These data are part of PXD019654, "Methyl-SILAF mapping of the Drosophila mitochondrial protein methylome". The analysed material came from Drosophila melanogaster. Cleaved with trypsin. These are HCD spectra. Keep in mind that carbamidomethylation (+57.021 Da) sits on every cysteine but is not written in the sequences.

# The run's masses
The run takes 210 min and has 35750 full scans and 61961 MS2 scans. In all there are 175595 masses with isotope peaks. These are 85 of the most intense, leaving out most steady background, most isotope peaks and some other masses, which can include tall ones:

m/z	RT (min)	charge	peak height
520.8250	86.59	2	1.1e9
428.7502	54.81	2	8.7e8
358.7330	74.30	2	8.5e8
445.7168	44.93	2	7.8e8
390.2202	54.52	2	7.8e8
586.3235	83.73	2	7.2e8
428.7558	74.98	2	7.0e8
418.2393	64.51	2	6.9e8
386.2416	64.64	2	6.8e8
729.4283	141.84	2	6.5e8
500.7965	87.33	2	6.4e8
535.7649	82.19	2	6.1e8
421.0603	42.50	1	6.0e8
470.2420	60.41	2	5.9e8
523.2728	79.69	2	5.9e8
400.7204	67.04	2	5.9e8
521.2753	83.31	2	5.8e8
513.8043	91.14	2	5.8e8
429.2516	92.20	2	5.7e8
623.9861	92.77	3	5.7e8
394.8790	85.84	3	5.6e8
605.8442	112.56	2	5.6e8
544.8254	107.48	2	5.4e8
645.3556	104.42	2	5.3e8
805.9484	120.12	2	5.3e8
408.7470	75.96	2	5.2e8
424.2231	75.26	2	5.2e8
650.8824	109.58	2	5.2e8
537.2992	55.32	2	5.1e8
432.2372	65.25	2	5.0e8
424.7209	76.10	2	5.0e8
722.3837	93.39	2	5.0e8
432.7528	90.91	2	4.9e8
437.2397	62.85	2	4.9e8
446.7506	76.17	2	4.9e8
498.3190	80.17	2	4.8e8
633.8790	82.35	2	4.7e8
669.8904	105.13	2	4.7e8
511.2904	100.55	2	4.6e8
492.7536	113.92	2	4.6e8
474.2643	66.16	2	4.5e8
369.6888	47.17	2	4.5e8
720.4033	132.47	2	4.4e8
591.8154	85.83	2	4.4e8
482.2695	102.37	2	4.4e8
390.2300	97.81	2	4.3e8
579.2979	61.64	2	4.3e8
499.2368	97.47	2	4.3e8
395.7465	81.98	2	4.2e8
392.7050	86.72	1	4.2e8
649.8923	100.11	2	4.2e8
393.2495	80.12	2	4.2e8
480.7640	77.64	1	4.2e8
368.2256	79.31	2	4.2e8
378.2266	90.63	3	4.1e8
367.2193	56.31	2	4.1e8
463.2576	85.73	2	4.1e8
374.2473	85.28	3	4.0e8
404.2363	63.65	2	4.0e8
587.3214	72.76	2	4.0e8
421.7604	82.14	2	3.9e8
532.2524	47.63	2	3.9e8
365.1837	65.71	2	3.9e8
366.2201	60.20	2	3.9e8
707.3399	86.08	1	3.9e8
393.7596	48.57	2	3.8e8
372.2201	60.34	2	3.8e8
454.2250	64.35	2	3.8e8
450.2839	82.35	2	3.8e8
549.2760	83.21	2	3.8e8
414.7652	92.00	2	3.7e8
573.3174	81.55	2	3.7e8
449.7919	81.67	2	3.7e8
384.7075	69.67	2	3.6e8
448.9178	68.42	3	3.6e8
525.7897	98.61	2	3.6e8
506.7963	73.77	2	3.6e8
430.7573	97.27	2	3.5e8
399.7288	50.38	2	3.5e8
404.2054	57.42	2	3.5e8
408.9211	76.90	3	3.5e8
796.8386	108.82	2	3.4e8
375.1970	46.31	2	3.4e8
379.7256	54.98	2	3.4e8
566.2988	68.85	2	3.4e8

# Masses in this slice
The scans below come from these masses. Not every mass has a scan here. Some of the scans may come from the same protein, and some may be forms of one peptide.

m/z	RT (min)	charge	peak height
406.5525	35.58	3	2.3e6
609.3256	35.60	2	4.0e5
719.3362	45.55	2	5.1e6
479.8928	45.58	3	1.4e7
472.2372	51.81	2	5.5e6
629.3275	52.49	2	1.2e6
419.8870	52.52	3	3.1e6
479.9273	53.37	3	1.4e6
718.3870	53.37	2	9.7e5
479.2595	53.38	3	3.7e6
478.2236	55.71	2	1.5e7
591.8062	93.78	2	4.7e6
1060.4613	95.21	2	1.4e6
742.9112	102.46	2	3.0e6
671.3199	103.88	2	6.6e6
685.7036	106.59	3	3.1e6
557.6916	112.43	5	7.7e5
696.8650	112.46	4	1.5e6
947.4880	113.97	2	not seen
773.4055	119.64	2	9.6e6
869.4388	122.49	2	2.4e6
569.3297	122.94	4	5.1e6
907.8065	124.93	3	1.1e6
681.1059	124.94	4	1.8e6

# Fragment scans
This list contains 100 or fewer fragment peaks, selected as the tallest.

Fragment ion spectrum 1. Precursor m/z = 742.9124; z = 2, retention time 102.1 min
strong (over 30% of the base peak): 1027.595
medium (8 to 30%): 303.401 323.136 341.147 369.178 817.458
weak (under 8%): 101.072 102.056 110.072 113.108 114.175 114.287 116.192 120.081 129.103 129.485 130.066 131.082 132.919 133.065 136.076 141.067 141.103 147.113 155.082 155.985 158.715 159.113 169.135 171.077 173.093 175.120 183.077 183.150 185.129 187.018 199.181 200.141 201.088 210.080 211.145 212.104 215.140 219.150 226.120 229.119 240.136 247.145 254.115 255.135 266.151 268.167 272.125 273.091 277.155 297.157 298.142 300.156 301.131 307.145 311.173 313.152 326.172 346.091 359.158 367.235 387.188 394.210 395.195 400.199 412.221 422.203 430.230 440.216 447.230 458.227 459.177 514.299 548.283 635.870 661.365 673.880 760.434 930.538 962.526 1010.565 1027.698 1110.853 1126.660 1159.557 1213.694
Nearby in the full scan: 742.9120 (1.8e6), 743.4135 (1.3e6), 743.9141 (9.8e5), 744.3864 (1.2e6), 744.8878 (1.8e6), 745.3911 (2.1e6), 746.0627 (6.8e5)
Possible identities:
1. EAASVPLGVLTSGQR	0.99
From: Carnitine palmitoyltransferase 2 (CPT2, Q9VZW7)
Annotation:
101.072  Imm-Q
102.056  a1
173.093  a2
175.120  y1
183.077  b2-H2O
183.150  internal PL-CO
201.088  b2
211.145  internal PL
215.140  internal LT
254.115  b3-H2O
268.167  internal PLG
272.125  b3
341.147  b4-H2O
359.158  b4
367.235  internal VPLG
430.230  a5
440.216  b5-H2O
447.230  y4
458.227  b5
514.299  y10²⁺
548.283  y5
661.365  y6
760.434  y7
817.458  y8
930.538  y9
1010.565  y10-NH3
1027.595  y10
1126.660  y11
1213.694  y12

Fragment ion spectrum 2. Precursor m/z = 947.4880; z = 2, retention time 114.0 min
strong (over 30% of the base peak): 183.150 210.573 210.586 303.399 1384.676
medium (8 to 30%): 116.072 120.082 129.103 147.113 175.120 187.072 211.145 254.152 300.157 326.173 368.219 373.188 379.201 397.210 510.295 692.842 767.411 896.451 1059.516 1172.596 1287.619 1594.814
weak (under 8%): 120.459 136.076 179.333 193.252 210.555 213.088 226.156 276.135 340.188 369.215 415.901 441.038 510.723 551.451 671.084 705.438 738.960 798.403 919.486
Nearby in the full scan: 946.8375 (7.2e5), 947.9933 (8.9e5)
Possible identities:
1. EGIPIPDLYETEAYKR	0.99
From: Carnitine palmitoyltransferase 2 (CPT2, Q9VZW7)
Annotation:
136.076  Imm-Y
175.120  y1
183.150  internal IP-CO
187.072  b2
211.145  internal IP
213.088  internal PD
300.157  b3
326.173  internal IPD
369.215  a4
379.201  b4-H2O
397.210  b4
510.295  b5
692.842  y11²⁺
767.411  y6
896.451  y7
1059.516  y8
1172.596  y9
1287.619  y10
1384.676  y11
1594.814  y13

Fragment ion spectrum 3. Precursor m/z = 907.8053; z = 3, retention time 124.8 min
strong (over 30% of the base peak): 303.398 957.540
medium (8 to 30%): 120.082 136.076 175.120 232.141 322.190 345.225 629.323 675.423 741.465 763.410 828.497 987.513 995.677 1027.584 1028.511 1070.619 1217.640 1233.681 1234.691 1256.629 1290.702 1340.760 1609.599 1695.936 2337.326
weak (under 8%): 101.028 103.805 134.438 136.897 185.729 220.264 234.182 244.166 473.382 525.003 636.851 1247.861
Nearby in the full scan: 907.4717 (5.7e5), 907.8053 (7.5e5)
Possible identities:
1. RGHMYAVNVLDSSGYIESPSVILGR via the M+1 peak	0.90
From: Carnitine palmitoyltransferase 2 (CPT2, Q9VZW7)
Annotation:
136.076  Imm-Y
175.120  y1
232.141  y2
345.225  y3
636.851  y12-H2O²⁺
741.465  y7
828.497  y8
957.540  y9
1028.511  b9
1070.619  y10
1233.681  y11
1234.691  y11 isotope
1256.629  b11
1290.702  y12

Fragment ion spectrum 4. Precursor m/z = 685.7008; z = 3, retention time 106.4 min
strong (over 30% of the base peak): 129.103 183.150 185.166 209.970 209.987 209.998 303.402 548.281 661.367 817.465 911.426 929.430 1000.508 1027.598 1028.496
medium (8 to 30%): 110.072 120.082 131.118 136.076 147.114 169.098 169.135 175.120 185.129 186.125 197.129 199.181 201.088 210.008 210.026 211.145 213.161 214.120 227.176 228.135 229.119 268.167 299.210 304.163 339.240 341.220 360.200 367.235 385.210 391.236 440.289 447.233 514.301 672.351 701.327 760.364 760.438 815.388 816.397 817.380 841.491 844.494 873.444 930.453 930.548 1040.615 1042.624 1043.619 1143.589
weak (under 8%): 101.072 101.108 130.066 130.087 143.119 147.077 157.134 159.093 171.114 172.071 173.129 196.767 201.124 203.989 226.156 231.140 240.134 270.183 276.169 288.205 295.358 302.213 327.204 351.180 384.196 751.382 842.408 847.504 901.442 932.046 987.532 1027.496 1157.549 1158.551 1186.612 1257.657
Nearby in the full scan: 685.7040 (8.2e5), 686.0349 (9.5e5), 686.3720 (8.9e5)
Against scan 1, the neutral mass is about 570.27 Da heavier. Shared peaks include scan 1's y4, y5, y6, y7, y8, y9, y10 and y10²⁺. Shifted by that mass: scan 1's b3 to 842.408 (b8 here), b4 to 929.430 (b9 here), b5 to 1028.496 (b10 here).
Possible identities:
1. LDADREAASVPLGVLTSGQR	0.99
From: Carnitine palmitoyltransferase 2 (CPT2, Q9VZW7)
Annotation:
101.072  Imm-Q
175.120  y1
201.124  a2
229.119  b2
268.167  internal PLG
270.183  internal LGV
360.200  y3
367.235  internal VPLG
447.233  y4
514.301  y10²⁺
548.281  y5
661.367  y6
760.438  y7
817.465  y8
842.408  b8
901.442  a9
911.426  b9-H2O
929.430  b9
930.548  y9
1000.508  a10
1027.598  y10
1028.496  b10

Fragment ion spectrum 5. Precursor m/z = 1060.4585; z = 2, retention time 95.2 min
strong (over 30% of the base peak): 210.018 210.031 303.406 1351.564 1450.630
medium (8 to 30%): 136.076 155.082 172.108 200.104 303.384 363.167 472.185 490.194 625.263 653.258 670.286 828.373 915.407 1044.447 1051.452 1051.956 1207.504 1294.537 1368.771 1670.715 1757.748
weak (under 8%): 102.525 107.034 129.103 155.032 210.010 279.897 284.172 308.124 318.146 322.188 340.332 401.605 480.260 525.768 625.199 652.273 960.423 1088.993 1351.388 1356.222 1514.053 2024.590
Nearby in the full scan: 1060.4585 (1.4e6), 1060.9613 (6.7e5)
Possible identities:
1. QAYSGYVGSYESCSTSAFR	0.99
From: Carnitine palmitoyltransferase 2 (CPT2, Q9VZW7)
Annotation:
136.076  Imm-Y
172.108  a2
200.104  b2
308.124  internal YSG
322.188  y2
363.167  b3
480.260  y4
490.194  b5-NH3
652.273  b6-H2O
653.258  b6-NH3
670.286  b6
828.373  y7
915.407  y8
1044.447  y9
1051.452  prec-H2O²⁺
1051.956  prec-H2O²⁺ isotope
1207.504  y10
1294.537  y11
1351.564  y12
1450.630  y13
1670.715  y15
1757.748  y16

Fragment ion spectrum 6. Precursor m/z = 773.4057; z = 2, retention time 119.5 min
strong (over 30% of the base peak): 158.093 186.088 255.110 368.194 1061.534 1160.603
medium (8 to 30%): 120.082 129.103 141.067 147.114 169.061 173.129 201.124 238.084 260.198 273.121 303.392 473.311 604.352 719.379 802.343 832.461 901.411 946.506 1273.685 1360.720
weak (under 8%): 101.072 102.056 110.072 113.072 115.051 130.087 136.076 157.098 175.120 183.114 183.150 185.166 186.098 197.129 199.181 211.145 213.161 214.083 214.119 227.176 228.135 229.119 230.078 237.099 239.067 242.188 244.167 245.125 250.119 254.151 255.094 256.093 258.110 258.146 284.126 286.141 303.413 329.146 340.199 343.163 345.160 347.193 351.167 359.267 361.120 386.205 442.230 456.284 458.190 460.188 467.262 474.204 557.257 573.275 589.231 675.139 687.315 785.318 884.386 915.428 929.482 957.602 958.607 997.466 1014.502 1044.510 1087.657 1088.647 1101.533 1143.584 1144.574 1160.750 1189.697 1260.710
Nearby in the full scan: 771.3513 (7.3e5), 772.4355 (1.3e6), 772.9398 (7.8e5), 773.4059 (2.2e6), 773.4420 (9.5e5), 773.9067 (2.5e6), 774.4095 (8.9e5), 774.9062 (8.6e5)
Possible identities:
1. NASIVDNLDMNVLK	0.99
From: Carnitine palmitoyltransferase 2 (CPT2, Q9VZW7)
Annotation:
129.103  y1-H2O
130.087  y1-NH3
147.114  y1
158.093  a2
169.061  b2-NH3
173.129  internal SI-CO
183.114  internal SI-H2O
185.166  internal IV-CO
186.088  b2
201.124  internal SI
213.161  internal IV
214.119  internal NV
228.135  internal NL
229.119  internal LD
230.078  internal DN
242.188  y2-H2O
245.125  a3
255.110  b3-H2O
256.093  b3-NH3
260.198  y2
273.121  b3
329.146  internal VDN
343.163  internal DNL
345.160  internal MNV
359.267  y3
361.120  internal DMN
368.194  b4-H2O
386.205  b4
442.230  internal IVDN
456.284  y4-NH3
458.190  internal DNLD
460.188  internal DMNV
467.262  b5-H2O
473.311  y4
474.204  internal NLDM
604.352  y5
719.379  y6
832.461  y7
929.482  y8-NH3
946.506  y8
1044.510  y9-NH3
1061.534  y9
1143.584  y10-NH3
1160.603  y10
1273.685  y11
1360.720  y12

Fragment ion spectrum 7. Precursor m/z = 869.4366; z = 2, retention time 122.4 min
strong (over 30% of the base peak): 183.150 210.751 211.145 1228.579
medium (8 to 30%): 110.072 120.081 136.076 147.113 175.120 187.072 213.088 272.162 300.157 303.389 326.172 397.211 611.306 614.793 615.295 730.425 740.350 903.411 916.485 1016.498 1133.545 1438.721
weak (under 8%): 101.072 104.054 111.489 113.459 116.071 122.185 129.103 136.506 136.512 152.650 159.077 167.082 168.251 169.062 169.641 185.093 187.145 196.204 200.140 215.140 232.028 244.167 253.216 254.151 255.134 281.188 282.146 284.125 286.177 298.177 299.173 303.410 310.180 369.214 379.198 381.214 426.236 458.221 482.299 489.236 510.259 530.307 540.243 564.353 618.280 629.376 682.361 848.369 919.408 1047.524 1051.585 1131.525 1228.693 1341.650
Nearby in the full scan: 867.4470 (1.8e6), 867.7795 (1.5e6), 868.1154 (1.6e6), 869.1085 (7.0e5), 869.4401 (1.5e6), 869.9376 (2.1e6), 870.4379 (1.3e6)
Relative to scan 2, the neutral mass is about 156.10 Da lighter. Recurring here: scan 2's b2, b3 and b4. Moved by the same mass: scan 2's y6 to 611.306 (y5 here), y7 to 740.350 (y6 here), y8 to 903.411 (y7 here), y9 to 1016.498 (y8 here), y10 to 1131.525 (y9 here).
Possible identities:
1. EGIPIPDLYETEAYK	0.99
From: Carnitine palmitoyltransferase 2 (CPT2, Q9VZW7)
Annotation:
129.103  y1-H2O
136.076  Imm-Y
147.113  y1
159.077  a2
169.062  b2-H2O
187.072  b2
272.162  a3
282.146  b3-H2O
300.157  b3
310.180  y2
326.172  internal IPD
369.214  a4
379.198  b4-H2O
381.214  y3
397.211  b4
489.236  internal PDLY
510.259  y4
611.306  y5
614.793  y10²⁺
615.295  y10²⁺ isotope
618.280  internal PDLYE
740.350  y6
903.411  y7
1016.498  y8
1131.525  y9
1228.579  y10
1438.721  y12

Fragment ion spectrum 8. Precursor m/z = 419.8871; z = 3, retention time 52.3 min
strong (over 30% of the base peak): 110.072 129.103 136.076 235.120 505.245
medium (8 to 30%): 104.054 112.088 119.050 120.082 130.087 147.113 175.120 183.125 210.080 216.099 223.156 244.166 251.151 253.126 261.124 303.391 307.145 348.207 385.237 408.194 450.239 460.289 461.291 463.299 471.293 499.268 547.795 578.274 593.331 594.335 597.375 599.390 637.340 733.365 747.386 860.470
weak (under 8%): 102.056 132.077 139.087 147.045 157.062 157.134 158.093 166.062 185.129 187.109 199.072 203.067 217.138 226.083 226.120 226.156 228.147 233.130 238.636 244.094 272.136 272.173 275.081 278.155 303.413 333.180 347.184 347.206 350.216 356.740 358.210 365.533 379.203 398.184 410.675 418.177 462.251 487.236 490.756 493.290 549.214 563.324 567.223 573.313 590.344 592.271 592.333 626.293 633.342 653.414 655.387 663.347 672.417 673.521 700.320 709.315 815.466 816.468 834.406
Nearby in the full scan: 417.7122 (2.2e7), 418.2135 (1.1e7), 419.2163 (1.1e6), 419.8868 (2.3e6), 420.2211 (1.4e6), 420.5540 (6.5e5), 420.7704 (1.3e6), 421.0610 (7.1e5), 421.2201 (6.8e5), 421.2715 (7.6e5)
Possible identities:
1. YPHINKPTCK	0.99
From: Carnitine palmitoyltransferase 2 (CPT2, Q9VZW7)
Annotation:
110.072  Imm-H
129.103  y1-H2O
130.087  y1-NH3
136.076  Imm-Y
147.113  y1
233.130  a2
253.126  y4²⁺
261.124  b2
307.145  y2
333.180  y8³⁺
348.207  internal PHI
365.533  y9³⁺
398.184  b3
408.194  y3
462.251  internal PHIN
487.236  y4-H2O
490.756  y8-NH3²⁺
493.290  internal HINK
499.268  y8²⁺
505.245  y4
547.795  y9²⁺
590.344  internal PHINK
633.342  y5
747.386  y6
860.470  y7
Probable co-eluting peptide: AGLKINPK [z=2] - y2 244.166, y3 358.210, y4 471.293, b6 597.375, y5 599.390

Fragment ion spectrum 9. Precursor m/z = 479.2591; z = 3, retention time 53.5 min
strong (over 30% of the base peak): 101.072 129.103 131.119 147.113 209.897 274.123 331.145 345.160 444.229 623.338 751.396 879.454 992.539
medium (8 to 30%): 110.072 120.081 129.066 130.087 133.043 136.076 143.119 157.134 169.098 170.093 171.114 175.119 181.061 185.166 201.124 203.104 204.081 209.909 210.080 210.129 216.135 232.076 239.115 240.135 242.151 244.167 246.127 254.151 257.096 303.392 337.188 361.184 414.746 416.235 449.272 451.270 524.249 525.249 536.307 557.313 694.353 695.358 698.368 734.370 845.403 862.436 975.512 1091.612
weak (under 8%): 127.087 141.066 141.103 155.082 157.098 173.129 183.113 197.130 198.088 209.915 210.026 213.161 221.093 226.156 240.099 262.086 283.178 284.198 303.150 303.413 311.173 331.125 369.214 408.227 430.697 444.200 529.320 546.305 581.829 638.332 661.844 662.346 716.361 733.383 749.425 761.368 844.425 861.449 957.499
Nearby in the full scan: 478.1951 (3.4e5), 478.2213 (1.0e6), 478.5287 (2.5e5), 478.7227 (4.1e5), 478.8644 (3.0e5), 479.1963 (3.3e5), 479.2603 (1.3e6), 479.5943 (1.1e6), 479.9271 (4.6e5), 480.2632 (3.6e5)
Possible identities:
1. ICAVIQQSSSSKK	0.99
From: Carnitine palmitoyltransferase 2 (CPT2, Q9VZW7)
Annotation:
101.072  Imm-Q
129.103  y1-H2O
130.087  y1-NH3
133.043  Imm-C(cam)
147.113  y1
216.135  y4-H2O²⁺
246.127  a2
274.123  b2
284.198  internal AVI
331.145  internal CAV
345.160  b3
416.235  a4
444.229  b4
449.272  y4
529.320  a5
536.307  y5
546.305  y10²⁺
557.313  b5
581.829  y11²⁺
623.338  y6
661.844  y12²⁺
662.346  y12²⁺ isotope
733.383  y7-H2O
734.370  y7-NH3
751.396  y7
861.449  y8-H2O
862.436  y8-NH3
879.454  y8
975.512  y9-NH3
992.539  y9
1091.612  y10

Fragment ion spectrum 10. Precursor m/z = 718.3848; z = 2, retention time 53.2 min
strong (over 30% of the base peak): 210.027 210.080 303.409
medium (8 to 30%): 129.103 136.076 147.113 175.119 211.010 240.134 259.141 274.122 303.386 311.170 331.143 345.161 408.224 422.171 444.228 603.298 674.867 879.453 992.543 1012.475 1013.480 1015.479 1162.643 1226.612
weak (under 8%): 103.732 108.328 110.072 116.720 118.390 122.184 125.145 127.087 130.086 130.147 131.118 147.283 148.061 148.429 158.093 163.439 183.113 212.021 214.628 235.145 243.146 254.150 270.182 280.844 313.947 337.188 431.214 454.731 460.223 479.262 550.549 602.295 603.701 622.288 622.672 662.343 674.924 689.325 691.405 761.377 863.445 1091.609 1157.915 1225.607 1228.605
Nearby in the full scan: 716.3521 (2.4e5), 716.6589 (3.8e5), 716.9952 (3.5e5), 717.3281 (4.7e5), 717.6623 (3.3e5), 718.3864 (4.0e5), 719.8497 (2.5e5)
The same neutral mass as scan 9, in a different charge state and at about the same time. The peaks in common include that scan's b2, b3, b4, y1, y8, y9 and y10.
Possible identities:
1. ICAVIQQSSSSKK	0.90
From: Carnitine palmitoyltransferase 2 (CPT2, Q9VZW7)
Annotation:
129.103  y1-H2O
130.086  y1-NH3
147.113  y1
274.122  b2
345.161  b3
444.228  b4
879.453  y8
992.543  y9
1091.609  y10
1162.643  y11

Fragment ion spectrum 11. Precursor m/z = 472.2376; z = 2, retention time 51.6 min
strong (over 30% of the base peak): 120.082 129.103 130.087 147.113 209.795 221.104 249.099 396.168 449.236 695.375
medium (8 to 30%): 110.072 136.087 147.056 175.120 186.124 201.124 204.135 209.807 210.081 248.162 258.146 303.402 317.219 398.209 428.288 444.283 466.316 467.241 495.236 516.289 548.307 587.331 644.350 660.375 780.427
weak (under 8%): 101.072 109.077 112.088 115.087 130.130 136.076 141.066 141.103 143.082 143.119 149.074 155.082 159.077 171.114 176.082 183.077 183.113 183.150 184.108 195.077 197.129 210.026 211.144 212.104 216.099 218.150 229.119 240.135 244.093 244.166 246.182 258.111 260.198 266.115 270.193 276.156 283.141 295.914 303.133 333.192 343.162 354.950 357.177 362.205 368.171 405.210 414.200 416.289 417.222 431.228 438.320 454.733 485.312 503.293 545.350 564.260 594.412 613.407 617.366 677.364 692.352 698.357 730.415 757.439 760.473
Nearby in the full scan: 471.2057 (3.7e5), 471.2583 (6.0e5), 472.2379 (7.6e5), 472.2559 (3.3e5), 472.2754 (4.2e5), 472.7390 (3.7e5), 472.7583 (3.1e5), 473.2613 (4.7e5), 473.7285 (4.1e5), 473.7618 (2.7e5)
Possible identities:
1. (pyro)-QHFVSNTK	0.99
From: Carnitine palmitoyltransferase 2 (CPT2, Q9VZW7)
Annotation:
101.072  Imm-Q
110.072  Imm-H
120.082  Imm-F
129.103  y1-H2O
130.087  y1-NH3
147.113  y1
221.104  a2
248.162  y2
249.099  b2
303.133  internal SNT
362.205  y3
368.171  a3
396.168  b3
431.228  y4-H2O
449.236  y4
467.241  a4
495.236  b4
548.307  y5
564.260  b5-H2O
677.364  y6-H2O
695.375  y6

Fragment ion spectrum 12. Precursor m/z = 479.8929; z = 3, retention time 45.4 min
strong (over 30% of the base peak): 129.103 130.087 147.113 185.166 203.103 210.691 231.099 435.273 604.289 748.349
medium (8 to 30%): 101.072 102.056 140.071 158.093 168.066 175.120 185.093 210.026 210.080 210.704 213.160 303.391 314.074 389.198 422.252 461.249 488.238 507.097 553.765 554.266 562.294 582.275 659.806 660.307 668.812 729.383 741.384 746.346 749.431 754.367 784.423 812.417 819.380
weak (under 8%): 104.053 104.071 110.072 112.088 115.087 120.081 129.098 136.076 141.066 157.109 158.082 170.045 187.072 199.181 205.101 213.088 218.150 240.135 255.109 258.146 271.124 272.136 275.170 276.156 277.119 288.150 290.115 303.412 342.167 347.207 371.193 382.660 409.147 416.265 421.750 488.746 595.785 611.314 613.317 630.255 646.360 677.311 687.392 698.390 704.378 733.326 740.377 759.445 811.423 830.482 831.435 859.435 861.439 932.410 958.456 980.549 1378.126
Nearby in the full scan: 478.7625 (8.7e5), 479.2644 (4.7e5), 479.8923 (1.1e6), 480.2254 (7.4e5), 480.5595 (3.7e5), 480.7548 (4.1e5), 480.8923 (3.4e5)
Possible identities:
1. TETMRPCTNATR	0.99
From: Carnitine palmitoyltransferase 2 (CPT2, Q9VZW7)
Annotation:
102.056  Imm-E
104.053  Imm-M
112.088  Imm-R-NH3
157.109  y1-H2O
158.093  y1-NH3
175.120  y1
203.103  a2
213.088  b2-H2O
231.099  b2
347.207  y3
389.198  internal TMR
461.249  y4
553.765  y9²⁺
554.266  y9²⁺ isotope
562.294  y5
604.289  y10²⁺
659.806  y11-H2O²⁺
660.307  y11-H2O²⁺ isotope
668.812  y11²⁺
819.380  y7
958.456  y8-NH3

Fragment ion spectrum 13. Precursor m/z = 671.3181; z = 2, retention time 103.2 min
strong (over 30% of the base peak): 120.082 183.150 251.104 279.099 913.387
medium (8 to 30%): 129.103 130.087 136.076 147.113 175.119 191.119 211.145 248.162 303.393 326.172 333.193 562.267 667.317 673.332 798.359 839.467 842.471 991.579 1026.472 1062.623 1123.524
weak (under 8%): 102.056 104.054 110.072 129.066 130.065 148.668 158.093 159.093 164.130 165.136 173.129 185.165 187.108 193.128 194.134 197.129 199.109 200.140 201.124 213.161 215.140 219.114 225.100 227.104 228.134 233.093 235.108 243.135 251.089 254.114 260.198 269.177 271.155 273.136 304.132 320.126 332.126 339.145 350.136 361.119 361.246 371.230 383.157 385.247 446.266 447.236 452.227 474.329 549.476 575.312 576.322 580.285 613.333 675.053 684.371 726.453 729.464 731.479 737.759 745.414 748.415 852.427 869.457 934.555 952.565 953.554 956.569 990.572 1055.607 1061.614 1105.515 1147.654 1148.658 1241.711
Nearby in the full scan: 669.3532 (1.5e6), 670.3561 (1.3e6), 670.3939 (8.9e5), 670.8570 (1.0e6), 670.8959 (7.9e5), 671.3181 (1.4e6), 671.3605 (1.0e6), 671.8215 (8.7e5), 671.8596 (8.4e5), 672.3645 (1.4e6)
Possible identities:
1. AFPLDMSQYNR	0.99
From: Carnitine palmitoyltransferase 2 (CPT2, Q9VZW7)
Annotation:
104.054  Imm-M
120.082  Imm-F
136.076  Imm-Y
158.093  y1-NH3
175.119  y1
191.119  a2
219.114  b2
326.172  internal PLD
452.227  y3
562.267  y9²⁺
580.285  y4
667.317  y5
798.359  y6
913.387  y7
1026.472  y8
1105.515  y9-H2O
1123.524  y9

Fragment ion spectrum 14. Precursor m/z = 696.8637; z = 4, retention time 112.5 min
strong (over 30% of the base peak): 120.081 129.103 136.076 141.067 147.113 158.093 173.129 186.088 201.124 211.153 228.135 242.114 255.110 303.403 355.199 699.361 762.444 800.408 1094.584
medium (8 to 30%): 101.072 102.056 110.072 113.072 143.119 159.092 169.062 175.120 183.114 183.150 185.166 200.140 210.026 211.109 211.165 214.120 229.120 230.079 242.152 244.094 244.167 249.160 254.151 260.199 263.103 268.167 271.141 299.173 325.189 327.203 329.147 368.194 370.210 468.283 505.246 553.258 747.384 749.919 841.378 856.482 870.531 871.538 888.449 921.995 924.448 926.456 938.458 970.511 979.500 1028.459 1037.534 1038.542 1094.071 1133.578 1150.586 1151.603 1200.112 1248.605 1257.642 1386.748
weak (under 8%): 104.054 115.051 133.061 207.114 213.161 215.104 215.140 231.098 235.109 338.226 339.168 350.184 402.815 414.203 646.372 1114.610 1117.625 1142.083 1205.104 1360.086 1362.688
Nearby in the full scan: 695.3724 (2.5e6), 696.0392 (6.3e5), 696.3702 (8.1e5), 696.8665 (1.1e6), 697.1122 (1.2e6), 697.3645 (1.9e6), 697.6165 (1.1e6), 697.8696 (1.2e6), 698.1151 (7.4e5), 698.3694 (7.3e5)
Compared with scan 8, this peptide measures about 1526.79 Da heavier. Shared peaks include scan 8's y1, y4 and y6.
Possible identities:
1. NASIVDNLDMNVLKYPHINKPTCK	0.99
From: Carnitine palmitoyltransferase 2 (CPT2, Q9VZW7)
Annotation:
104.054  Imm-M
110.072  Imm-H
129.103  y1-H2O
136.076  Imm-Y
147.113  y1
158.093  a2
169.062  b2-NH3
186.088  b2
255.110  b3-H2O
327.203  internal NVL
329.147  internal VDN
368.194  b4-H2O
505.246  y4
747.384  y6
749.919  y12²⁺
800.408  y20³⁺
856.482  y14²⁺
921.995  y15²⁺
924.448  b9-H2O
970.511  y16-H2O²⁺
979.500  y16²⁺
1094.584  y9
1142.083  y19-NH3²⁺
1150.586  y19²⁺
1200.112  y20²⁺
1257.642  y10

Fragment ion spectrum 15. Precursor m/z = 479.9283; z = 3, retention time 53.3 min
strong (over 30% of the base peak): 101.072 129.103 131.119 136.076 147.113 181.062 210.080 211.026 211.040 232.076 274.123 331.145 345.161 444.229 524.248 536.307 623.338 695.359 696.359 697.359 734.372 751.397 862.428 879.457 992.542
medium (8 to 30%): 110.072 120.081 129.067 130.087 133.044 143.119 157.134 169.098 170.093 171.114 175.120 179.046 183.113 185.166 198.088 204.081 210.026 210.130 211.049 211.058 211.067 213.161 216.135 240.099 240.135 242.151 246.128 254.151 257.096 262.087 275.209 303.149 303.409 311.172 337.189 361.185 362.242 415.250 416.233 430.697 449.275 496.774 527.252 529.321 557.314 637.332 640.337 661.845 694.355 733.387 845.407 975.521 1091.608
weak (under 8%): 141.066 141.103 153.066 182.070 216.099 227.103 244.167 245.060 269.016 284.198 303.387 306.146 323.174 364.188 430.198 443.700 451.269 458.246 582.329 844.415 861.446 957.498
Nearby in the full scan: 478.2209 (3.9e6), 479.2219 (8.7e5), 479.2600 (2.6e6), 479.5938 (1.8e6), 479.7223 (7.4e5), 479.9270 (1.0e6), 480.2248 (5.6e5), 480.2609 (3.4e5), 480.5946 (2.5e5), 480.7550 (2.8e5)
Possible identities:
1. ICAVIQQSSSSKK via the M+2 peak	0.99
From: Carnitine palmitoyltransferase 2 (CPT2, Q9VZW7)
Annotation:
101.072  Imm-Q
129.103  y1-H2O
130.087  y1-NH3
133.044  Imm-C(cam)
147.113  y1
216.135  y4-H2O²⁺
246.128  a2
274.123  b2
275.209  y2
284.198  internal AVI
331.145  internal CAV
345.161  b3
362.242  y3
416.233  a4
444.229  b4
449.275  y4
496.774  y9²⁺
529.321  a5
536.307  y5
557.314  b5
623.338  y6
661.845  y12²⁺
733.387  y7-H2O
734.372  y7-NH3
751.397  y7
861.446  y8-H2O
862.428  y8-NH3
879.457  y8
975.521  y9-NH3
992.542  y9
1091.608  y10

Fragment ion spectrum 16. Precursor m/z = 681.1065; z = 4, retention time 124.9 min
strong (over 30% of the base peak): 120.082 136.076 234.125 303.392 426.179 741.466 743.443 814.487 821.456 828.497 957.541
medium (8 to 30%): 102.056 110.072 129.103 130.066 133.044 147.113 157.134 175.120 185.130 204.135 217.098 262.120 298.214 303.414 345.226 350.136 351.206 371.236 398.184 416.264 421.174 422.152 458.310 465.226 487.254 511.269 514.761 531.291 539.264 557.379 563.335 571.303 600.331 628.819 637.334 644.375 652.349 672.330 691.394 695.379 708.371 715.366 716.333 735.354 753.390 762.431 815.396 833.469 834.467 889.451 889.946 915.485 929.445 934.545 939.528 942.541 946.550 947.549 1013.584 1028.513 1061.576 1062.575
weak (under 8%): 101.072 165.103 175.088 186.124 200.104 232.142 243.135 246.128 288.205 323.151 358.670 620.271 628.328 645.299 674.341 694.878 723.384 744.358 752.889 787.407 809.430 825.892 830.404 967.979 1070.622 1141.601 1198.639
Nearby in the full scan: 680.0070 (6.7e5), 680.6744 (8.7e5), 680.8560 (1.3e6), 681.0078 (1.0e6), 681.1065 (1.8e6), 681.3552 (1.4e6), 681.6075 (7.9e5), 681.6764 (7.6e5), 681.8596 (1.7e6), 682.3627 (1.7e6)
Possible identities:
1. RGHMYAVNVLDSSGYIESPSVILGR via the M+1 peak	0.99
From: Carnitine palmitoyltransferase 2 (CPT2, Q9VZW7)
Annotation:
102.056  Imm-E
110.072  Imm-H
136.076  Imm-Y
175.120  y1
232.142  y2
323.151  b5²⁺
345.226  y3
358.670  b6²⁺
371.236  y7²⁺
458.310  y4
465.226  b8²⁺
514.761  b9²⁺
557.379  y5
571.303  b10²⁺
628.819  b11²⁺
645.299  b5
672.330  b12²⁺
716.333  b6
735.354  b14-H2O²⁺
741.466  y7
744.358  b14²⁺
787.407  a7
815.396  b7
825.892  b15²⁺
828.497  y8
929.445  b8
939.528  y9-H2O
957.541  y9
1028.513  b9
1070.622  y10
1141.601  b10

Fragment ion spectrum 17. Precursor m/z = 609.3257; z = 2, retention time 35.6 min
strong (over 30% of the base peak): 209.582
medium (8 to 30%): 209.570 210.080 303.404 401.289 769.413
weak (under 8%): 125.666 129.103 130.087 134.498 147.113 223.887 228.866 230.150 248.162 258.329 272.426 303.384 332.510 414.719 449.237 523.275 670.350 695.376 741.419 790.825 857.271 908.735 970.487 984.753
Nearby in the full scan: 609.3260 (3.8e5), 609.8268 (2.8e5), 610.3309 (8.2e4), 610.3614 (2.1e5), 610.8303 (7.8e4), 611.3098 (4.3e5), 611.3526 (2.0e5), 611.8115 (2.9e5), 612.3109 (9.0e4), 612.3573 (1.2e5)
Compared with scan 11, this peptide measures about 274.18 Da heavier. The peaks in common include scan 11's y1, y2, y4 and y6. Shifted by that mass: scan 11's b2 to 523.275 (b4 here), b3 to 670.350 (b5 here), b4 to 769.413 (b6 here).
Possible identities:
1. TRQHFVSNTK	0.99
From: Carnitine palmitoyltransferase 2 (CPT2, Q9VZW7)
Annotation:
129.103  y1-H2O
130.087  y1-NH3
147.113  y1
230.150  y2-H2O
248.162  y2
449.237  y4
523.275  b4
670.350  b5
695.376  y6
741.419  a6
769.413  b6
970.487  b8

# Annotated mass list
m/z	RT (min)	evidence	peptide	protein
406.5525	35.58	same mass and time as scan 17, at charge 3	TRQHFVSNTK	CPT2
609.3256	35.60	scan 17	TRQHFVSNTK	CPT2
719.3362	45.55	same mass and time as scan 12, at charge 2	TETMRPCTNATR	CPT2
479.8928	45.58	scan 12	TETMRPCTNATR	CPT2
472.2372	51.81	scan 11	(pyro)-QHFVSNTK	CPT2
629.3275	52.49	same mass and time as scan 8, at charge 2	YPHINKPTCK	CPT2
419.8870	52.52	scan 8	YPHINKPTCK	CPT2
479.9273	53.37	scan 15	ICAVIQQSSSSKK via the M+2 peak	CPT2
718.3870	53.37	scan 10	ICAVIQQSSSSKK	CPT2
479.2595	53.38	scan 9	ICAVIQQSSSSKK	CPT2
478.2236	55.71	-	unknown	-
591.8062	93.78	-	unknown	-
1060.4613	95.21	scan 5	QAYSGYVGSYESCSTSAFR	CPT2
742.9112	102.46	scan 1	EAASVPLGVLTSGQR	CPT2
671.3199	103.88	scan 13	AFPLDMSQYNR	CPT2
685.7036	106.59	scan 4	LDADREAASVPLGVLTSGQR	CPT2
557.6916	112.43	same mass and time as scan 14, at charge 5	NASIVDNLDMNVLKYPHINKPTCK	CPT2
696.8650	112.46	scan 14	NASIVDNLDMNVLKYPHINKPTCK	CPT2
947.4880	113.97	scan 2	EGIPIPDLYETEAYKR	CPT2
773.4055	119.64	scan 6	NASIVDNLDMNVLK	CPT2
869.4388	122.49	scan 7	EGIPIPDLYETEAYK	CPT2
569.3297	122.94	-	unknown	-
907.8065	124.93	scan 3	RGHMYAVNVLDSSGYIESPSVILGR via the M+1 peak	CPT2
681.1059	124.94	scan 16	RGHMYAVNVLDSSGYIESPSVILGR via the M+1 peak	CPT2

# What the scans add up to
- Scans 1, 2, 3, 4, 5, 6, 7, 8, 9, 10, 11, 12, 13, 14, 15, 16 and 17: 14 peptides of Carnitine palmitoyltransferase 2 (CPT2, Q9VZW7). These scans cover residues 205-215, 244-268, 275-294, 300-309, 440-463, 483-501, 505-516, 573-588 and 655-667 of its 667 residues.